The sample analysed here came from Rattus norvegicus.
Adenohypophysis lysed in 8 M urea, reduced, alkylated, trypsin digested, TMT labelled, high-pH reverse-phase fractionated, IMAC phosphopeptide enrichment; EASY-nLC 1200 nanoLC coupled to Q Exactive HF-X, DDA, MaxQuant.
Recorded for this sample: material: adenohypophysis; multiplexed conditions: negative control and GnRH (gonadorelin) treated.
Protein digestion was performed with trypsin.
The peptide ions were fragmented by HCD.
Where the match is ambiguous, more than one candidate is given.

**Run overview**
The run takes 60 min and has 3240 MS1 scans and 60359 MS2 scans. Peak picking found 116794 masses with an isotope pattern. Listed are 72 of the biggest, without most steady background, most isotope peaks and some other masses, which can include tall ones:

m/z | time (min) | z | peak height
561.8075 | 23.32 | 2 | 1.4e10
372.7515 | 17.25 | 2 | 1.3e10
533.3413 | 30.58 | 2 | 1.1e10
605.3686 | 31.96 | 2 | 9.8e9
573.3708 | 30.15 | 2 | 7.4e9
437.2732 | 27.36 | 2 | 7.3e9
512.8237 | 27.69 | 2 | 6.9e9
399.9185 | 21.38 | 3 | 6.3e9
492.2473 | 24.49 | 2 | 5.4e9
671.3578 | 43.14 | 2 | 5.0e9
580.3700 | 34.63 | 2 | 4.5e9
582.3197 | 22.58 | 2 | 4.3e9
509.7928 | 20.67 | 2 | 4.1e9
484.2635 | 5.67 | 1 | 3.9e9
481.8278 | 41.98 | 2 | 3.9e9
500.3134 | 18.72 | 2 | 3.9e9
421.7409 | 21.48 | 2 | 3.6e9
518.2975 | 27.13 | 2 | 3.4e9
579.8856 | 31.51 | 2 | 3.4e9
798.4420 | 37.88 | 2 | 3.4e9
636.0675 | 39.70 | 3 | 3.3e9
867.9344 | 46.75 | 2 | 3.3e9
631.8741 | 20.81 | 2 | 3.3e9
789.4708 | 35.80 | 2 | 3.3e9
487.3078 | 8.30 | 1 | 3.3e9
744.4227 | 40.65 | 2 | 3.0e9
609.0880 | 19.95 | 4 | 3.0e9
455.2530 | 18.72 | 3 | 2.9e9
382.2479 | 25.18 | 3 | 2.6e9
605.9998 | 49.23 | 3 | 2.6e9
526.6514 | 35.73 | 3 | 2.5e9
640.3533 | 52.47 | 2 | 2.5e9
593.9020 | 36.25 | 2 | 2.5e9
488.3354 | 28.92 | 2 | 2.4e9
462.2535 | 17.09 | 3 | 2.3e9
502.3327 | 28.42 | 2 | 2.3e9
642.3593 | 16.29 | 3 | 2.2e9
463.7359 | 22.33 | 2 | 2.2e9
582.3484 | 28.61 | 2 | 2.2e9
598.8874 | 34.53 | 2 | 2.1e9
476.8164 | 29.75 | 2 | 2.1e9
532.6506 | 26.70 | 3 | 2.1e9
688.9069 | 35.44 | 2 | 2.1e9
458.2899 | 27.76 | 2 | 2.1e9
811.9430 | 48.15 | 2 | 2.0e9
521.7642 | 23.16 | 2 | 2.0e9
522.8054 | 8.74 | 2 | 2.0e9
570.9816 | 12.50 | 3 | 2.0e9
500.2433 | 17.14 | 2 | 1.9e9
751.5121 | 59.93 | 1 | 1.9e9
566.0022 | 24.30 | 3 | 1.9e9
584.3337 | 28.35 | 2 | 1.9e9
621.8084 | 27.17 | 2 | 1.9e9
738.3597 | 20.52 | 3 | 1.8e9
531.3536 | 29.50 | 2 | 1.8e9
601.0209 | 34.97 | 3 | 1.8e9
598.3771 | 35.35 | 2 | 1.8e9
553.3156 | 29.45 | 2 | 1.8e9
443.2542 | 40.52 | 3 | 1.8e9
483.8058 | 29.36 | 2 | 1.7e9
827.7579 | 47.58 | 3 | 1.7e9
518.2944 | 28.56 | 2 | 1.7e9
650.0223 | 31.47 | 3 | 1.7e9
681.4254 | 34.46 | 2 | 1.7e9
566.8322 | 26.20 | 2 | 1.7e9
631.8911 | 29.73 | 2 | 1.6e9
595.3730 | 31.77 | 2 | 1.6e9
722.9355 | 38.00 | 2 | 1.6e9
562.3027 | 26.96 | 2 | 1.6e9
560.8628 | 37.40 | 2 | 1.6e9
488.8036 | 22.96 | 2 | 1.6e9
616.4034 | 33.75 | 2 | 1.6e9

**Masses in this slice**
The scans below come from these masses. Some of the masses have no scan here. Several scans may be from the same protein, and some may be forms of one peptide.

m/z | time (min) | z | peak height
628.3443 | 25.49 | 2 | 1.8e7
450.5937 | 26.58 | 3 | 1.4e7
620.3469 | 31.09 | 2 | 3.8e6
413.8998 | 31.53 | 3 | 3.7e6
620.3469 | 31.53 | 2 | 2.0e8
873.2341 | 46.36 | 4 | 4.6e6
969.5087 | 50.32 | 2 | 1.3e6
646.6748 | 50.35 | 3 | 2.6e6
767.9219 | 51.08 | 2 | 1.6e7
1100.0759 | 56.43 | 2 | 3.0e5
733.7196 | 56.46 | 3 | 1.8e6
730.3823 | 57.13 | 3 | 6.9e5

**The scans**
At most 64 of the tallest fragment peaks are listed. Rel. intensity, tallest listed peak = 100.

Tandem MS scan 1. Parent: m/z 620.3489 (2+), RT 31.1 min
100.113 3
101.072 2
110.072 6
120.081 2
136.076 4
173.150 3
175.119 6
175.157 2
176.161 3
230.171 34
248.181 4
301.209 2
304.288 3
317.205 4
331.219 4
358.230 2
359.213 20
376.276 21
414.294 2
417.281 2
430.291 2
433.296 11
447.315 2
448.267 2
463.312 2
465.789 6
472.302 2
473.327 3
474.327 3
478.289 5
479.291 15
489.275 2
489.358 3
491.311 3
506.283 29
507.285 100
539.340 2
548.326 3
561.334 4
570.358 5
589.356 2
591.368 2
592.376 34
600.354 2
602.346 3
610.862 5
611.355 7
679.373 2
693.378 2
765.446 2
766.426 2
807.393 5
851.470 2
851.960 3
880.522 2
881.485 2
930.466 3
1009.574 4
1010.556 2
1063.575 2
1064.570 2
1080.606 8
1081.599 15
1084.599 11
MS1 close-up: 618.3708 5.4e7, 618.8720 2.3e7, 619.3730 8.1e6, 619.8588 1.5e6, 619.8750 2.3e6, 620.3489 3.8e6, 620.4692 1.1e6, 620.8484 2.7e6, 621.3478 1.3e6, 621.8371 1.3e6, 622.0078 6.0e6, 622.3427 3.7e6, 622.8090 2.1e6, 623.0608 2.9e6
Putative peptide: [+229.1629]-SIMMDGK[+229.1629] [0.90]
Protein: Glucose-6-phosphate isomerase (Gpi, Q6P6V0)
Annotation: 230.171 whole tag, 317.205 b1, 376.276 y1, 430.291 b2, 433.296 y2, 548.326 y3, 561.334 b3, 611.355 p-H2O 2+, 679.373 y4, 807.393 b5

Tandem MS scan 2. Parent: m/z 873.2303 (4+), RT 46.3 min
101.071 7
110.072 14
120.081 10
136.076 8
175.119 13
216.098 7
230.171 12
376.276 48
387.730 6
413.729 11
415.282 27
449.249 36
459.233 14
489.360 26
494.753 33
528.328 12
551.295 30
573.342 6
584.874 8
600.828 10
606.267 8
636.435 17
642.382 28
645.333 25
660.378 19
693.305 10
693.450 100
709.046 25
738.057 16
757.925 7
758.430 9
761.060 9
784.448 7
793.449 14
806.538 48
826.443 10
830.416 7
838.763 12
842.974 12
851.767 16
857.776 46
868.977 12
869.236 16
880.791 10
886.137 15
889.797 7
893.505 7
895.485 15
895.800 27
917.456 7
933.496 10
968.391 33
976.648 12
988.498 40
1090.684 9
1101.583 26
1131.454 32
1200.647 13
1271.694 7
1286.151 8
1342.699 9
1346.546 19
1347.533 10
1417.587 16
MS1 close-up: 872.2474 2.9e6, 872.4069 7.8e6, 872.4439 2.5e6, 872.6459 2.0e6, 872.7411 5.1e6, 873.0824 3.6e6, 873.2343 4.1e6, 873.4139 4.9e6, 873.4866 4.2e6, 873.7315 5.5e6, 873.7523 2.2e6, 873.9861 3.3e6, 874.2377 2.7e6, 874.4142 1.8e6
Putative peptide: [+229.1629]-K[+229.1629]IEPELDGSSAVTSHDSSTNGLIGFIK[+229.1629] [0.99]
Protein: Glucose-6-phosphate isomerase (Gpi, Q6P6V0)
Annotation: 110.072 imm(H), 120.081 imm(F), 216.098 int(TN), 230.171 whole tag, 376.276 y1, 415.282 b3 2+, 489.360 y2, 528.328 b5 2+, 584.874 b6 2+, 636.435 y3, 642.382 b7 2+, 693.450 y4, 709.046 b16 3+, 738.057 b17 3+, 757.925 b10 2+, 758.430 b10 2+ M+1, 784.448 b11-H2O 2+, 793.449 b11 2+, 806.538 y5, 838.763 b20 3+, 842.974 b12 2+, 857.776 b21 3+, 868.977 p-NH3 4+, 893.505 b13 2+, 976.648 y7, 1090.684 y8, 1286.151 b21 2+, 1342.699 b22 2+

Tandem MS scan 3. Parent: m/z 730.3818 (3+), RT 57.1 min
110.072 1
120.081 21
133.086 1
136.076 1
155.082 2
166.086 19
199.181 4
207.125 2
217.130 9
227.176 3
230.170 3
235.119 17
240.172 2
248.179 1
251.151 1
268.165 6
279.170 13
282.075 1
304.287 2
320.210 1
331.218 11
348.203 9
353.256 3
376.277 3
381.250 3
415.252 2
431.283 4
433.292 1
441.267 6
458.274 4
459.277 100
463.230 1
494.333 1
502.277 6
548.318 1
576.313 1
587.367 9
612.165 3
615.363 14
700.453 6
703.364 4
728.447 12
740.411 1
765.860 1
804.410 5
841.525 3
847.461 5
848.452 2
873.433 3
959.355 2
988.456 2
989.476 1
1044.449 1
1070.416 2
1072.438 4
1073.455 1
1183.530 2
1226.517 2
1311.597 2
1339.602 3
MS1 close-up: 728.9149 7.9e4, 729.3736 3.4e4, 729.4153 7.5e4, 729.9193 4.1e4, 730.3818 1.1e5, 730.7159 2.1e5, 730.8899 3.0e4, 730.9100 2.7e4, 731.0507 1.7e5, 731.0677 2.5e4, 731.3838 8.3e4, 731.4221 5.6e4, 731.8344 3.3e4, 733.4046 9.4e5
Putative peptide: [+229.1629]-TQPM[+15.9949]TC[+47.9847]DLPHLPGLLLF [0.60] or [+229.1629]-TQP[+15.9949]MTC[+47.9847]DLPHLPGLLLF [0.25]
Positional isomers that this scan does not fully resolve.
Protein: Lutropin subunit beta (Lhb, P01230)
Annotation for the first candidate: 110.072 imm(H), 120.081 imm(F), 155.082 int(PG), 166.086 y1, 199.181 int(LL-CO), 207.125 int(PH-CO), 227.176 int(LL), 230.170 whole tag, 235.119 int(PH), 251.151 int(HL), 268.165 int(LPG), 279.170 y2, 331.218 b1, 348.203 int(LPH), 381.250 int(LPGL), 431.283 a2, 441.267 b2-H2O, 459.277 b2, 463.230 int(DLPH), 494.333 int(PGLLL), 502.277 int(PHLPG), 612.165 int(PM[+15.9949]TC[+47.9847]D), 615.363 int(PHLPGL), 703.364 b4, 740.411 b5-CH4SO, 765.860 b11 2+, 804.410 b5

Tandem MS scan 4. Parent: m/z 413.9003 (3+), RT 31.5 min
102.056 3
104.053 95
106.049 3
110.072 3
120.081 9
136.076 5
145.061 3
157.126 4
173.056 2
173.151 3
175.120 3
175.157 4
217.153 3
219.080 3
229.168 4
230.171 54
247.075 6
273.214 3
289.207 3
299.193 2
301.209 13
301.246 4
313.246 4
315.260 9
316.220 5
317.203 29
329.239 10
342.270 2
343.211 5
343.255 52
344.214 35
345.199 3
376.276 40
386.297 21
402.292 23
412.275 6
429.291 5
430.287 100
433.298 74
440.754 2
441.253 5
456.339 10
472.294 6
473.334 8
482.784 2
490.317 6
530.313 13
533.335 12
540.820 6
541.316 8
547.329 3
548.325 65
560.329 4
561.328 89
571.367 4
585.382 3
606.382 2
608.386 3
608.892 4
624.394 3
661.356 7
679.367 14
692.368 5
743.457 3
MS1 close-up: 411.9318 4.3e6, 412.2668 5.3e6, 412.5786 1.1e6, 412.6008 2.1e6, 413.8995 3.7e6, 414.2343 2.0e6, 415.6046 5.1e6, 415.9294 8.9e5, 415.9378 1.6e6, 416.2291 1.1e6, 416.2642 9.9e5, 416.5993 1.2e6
The same neutral mass as scan 1, at another charge and at about the same time. Shared peaks include that scan's b1, b2, b3, y1, y2, y3 and y4.
Putative peptide: [+229.1629]-SIMMDGK[+229.1629] [0.99]
Protein: Glucose-6-phosphate isomerase (Gpi, Q6P6V0)
Annotation: 104.053 imm(M), 145.061 int(DG-CO), 173.056 int(DG), 217.153 y2 2+, 219.080 int(MD-CO), 230.171 whole tag, 247.075 int(MD), 289.207 a1, 317.203 b1, 376.276 y1, 402.292 a2, 412.275 b2-H2O, 430.287 b2, 433.298 y2, 530.313 y3-H2O, 533.335 a3, 548.325 y3, 561.328 b3, 661.356 y4-H2O, 679.367 y4, 692.368 b4

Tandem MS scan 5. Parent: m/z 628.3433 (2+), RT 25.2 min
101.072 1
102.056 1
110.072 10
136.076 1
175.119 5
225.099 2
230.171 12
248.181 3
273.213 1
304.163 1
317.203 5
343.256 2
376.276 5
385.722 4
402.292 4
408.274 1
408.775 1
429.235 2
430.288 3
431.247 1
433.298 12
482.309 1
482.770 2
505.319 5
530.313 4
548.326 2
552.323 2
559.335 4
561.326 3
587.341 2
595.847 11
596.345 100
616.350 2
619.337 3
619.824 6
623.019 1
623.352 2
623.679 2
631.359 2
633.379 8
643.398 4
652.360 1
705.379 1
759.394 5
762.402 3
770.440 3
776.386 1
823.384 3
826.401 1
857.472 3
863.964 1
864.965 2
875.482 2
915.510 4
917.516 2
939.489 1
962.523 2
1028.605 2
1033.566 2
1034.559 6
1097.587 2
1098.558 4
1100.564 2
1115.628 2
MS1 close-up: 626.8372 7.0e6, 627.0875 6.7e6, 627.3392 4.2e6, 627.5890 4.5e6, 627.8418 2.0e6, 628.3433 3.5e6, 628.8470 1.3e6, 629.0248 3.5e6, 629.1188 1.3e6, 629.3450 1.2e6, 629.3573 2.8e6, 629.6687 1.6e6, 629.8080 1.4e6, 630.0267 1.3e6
Against scan 1, the neutral mass is about 15.99 Da heavier. Recurring here: scan 1's b1, b2, b3, y1, y2 and y3. Moved by the same mass: scan 1's b5 to 823.384.
Putative peptide: [+229.1629]-SIMM[+15.9949]DGK[+229.1629] [0.98]
Protein: Glucose-6-phosphate isomerase (Gpi, Q6P6V0)
Annotation: 230.171 whole tag, 317.203 b1, 376.276 y1, 402.292 a2, 430.288 b2, 433.298 y2, 530.313 y3-H2O, 548.326 y3, 561.326 b3, 596.345 p-CH4SO 2+, 619.337 p-H2O 2+, 631.359 y4-CH4SO, 759.394 b5-CH4SO, 762.402 y5-CH4SO, 823.384 b5, 826.401 y5, 875.482 y6-CH4SO, 939.489 y6
Probable second peptide in the scan: [+229.1629]-NSVLQSGLSHQEK[+229.1629] (3+), giving 431.247 b2, 505.319 y2, 633.379 y3, 643.398 b4, 770.440 y4, 857.472 y5, 915.510 b7, 1115.628 b9

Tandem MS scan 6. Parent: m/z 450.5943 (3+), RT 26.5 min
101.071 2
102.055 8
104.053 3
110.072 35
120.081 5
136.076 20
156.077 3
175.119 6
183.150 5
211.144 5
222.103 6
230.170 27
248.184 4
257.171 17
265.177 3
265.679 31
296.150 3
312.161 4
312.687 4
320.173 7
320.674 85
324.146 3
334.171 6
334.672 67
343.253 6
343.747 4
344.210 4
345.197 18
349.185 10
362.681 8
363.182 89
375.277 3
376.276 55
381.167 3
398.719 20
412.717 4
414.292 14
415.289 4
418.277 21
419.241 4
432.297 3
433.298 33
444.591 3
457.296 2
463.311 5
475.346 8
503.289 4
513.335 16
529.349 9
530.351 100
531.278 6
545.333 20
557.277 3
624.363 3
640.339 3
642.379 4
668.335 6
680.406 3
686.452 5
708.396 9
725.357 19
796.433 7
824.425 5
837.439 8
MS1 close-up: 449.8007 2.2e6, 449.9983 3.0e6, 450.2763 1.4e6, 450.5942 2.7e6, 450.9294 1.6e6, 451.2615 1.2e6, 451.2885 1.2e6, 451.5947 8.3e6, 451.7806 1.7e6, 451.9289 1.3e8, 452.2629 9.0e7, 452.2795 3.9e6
Putative peptide: [+229.1629]-IAMYEHK[+229.1629] [0.99]
Protein: Glucose-6-phosphate isomerase (Gpi, Q6P6V0)
Annotation: 102.055 imm(E), 104.053 imm(M), 110.072 imm(H), 136.076 imm(Y), 230.170 whole tag, 257.171 y2 2+, 312.687 y3-H2O 2+, 343.253 b1, 376.276 y1, 414.292 b2, 444.591 p-H2O 3+, 513.335 y2, 545.333 b3, 624.363 y3-H2O, 642.379 y3, 708.396 b4, 837.439 b5

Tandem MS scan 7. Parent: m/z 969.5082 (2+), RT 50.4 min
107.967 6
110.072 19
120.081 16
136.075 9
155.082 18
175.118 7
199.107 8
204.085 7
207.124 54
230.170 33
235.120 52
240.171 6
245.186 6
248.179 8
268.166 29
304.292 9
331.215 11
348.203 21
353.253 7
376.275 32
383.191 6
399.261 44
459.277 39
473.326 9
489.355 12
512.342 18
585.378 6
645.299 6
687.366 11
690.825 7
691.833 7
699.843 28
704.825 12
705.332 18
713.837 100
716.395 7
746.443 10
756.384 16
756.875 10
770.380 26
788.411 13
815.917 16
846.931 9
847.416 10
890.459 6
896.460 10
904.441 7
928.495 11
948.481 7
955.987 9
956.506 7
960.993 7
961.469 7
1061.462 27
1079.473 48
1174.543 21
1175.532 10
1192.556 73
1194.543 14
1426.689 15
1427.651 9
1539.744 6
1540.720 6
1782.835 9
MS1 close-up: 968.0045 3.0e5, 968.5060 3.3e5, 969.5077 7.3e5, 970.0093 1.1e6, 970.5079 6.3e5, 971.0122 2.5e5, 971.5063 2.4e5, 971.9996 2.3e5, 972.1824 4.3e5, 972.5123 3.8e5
Putative peptide: [+229.1629]-TQPM[+15.9949]TC[+57.0215]DLPHLPGLL [0.95]
Protein: Lutropin subunit beta (Lhb, P01230)
Annotation: 110.072 imm(H), 155.082 int(PG), 207.124 int(PH-CO), 230.170 whole tag, 235.120 int(PH), 245.186 y2, 268.166 int(LPG), 331.215 b1, 348.203 int(LPH), 399.261 y4, 459.277 b2, 512.342 y5, 704.825 b10-H2O 2+, 705.332 b10-NH3 2+, 713.837 b10 2+, 770.380 b11 2+, 847.416 b13 2+, 960.993 p-NH3 2+, 1061.462 b7-H2O, 1079.473 b7, 1174.543 b8-H2O, 1175.532 b8-NH3, 1192.556 b8, 1539.744 b11

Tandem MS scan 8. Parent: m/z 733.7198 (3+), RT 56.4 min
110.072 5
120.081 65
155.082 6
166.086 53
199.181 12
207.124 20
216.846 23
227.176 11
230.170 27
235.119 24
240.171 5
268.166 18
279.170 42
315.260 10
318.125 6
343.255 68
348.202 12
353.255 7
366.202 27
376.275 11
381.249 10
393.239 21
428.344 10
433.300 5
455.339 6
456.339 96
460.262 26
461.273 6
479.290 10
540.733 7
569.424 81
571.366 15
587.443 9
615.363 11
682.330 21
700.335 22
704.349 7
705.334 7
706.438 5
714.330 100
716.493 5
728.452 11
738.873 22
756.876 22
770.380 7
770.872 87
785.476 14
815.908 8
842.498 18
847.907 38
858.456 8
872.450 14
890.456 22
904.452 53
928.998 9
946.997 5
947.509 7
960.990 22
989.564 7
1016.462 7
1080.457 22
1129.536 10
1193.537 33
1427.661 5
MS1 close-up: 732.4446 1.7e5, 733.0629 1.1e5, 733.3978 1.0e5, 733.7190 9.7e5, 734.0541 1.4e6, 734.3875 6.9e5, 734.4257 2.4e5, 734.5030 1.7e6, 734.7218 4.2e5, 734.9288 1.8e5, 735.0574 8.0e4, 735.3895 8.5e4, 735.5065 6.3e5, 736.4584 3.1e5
Putative peptide: [+229.1629]-TQ[+0.9840]PM[+15.9949]TC[+57.0215]DLPHLPGLLLF [0.95] or [+229.1629]-TQ[+0.9840]P[+15.9949]MTC[+57.0215]DLPHLPGLLLF [0.05]
Positional isomers that this scan does not fully resolve.
Protein: Lutropin subunit beta (Lhb, P01230)
Annotation for the first candidate: 110.072 imm(H), 120.081 imm(F), 155.082 int(PG), 166.086 y1, 199.181 int(LL-CO), 207.124 int(PH-CO), 227.176 int(LL), 230.170 whole tag, 235.119 int(PH), 268.166 int(LPG), 279.170 y2, 348.202 int(LPH), 381.249 int(LPGL), 460.262 b2, 615.363 int(PHLPGL), 704.349 b4, 714.330 b10 2+, 770.872 b11 2+, 847.907 b13 2+, 904.452 b14 2+, 960.990 b15 2+, 1016.462 b7-CH4SO, 1080.457 b7, 1129.536 b8-CH4SO, 1193.537 b8, 1427.661 b10

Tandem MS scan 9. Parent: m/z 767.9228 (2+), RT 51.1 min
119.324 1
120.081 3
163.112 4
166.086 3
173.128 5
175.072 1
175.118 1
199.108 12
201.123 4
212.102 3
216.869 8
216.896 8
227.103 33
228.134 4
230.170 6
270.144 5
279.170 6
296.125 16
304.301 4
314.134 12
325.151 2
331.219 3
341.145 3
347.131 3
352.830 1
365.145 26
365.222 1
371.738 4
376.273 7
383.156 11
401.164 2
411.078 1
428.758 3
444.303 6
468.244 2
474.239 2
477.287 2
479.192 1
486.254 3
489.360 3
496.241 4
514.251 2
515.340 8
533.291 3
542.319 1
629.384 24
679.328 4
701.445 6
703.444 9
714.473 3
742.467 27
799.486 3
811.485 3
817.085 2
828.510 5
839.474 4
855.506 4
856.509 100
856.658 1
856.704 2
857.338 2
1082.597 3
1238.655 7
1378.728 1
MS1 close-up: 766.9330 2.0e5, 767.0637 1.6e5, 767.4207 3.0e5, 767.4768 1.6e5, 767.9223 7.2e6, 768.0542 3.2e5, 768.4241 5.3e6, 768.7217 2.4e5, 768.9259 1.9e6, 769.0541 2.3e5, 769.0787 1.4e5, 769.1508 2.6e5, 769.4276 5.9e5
Putative peptide: [+229.1629]-TLANLNPESSLF [0.99]
Protein: Glucose-6-phosphate isomerase (Gpi, Q6P6V0)
Annotation: 120.081 imm(F), 166.086 y1, 173.128 int(SL-CO), 175.072 int(SS), 199.108 int(PE-CO), 201.123 int(SL), 212.102 int(NP), 227.103 int(PE), 228.134 int(NL), 230.170 whole tag, 279.170 y2, 296.125 int(PES-H2O), 314.134 int(PES), 331.219 b1, 341.145 int(NPE), 444.303 b2, 514.251 int(PESSL), 515.340 b3, 629.384 b4, 679.328 y6, 714.473 a5, 742.467 b5, 828.510 a6, 856.509 b6, 1082.597 b8, 1238.655 b10-H2O

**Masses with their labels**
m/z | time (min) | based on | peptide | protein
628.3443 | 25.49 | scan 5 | [+229.1629]-SIMM[+15.9949]DGK[+229.1629] | Gpi
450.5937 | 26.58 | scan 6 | [+229.1629]-IAMYEHK[+229.1629] | Gpi
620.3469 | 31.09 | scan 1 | [+229.1629]-SIMMDGK[+229.1629] | Gpi
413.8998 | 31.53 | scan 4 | [+229.1629]-SIMMDGK[+229.1629] | Gpi
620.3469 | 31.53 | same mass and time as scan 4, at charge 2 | [+229.1629]-SIMMDGK[+229.1629] | Gpi
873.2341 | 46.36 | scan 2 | [+229.1629]-K[+229.1629]IEPELDGSSAVTSHDSSTNGLIGFIK[+229.1629] | Gpi
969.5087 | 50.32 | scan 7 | [+229.1629]-TQPM[+15.9949]TC[+57.0215]DLPHLPGLL | Lhb
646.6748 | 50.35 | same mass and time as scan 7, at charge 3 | [+229.1629]-TQPM[+15.9949]TC[+57.0215]DLPHLPGLL | Lhb
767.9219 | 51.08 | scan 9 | [+229.1629]-TLANLNPESSLF | Gpi
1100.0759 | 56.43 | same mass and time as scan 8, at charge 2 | [+229.1629]-TQ[+0.9840]PM[+15.9949]TC[+57.0215]DLPHLPGLLLF (site uncertain) | Lhb
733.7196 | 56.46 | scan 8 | [+229.1629]-TQ[+0.9840]PM[+15.9949]TC[+57.0215]DLPHLPGLLLF (site uncertain) | Lhb
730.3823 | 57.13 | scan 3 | [+229.1629]-TQPM[+15.9949]TC[+47.9847]DLPHLPGLLLF (site uncertain) | Lhb

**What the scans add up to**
- Scans 1, 2, 4, 5, 6 and 9: 4 peptides of Glucose-6-phosphate isomerase (Gpi, Q6P6V0). These scans cover residues 110-116, 195-206, 491-497 and 524-550 of its 558 residues.
- Scans 3, 7 and 8: 2 peptides of Lutropin subunit beta (Lhb, P01230). These scans cover residues 125-141 of its 141 residues.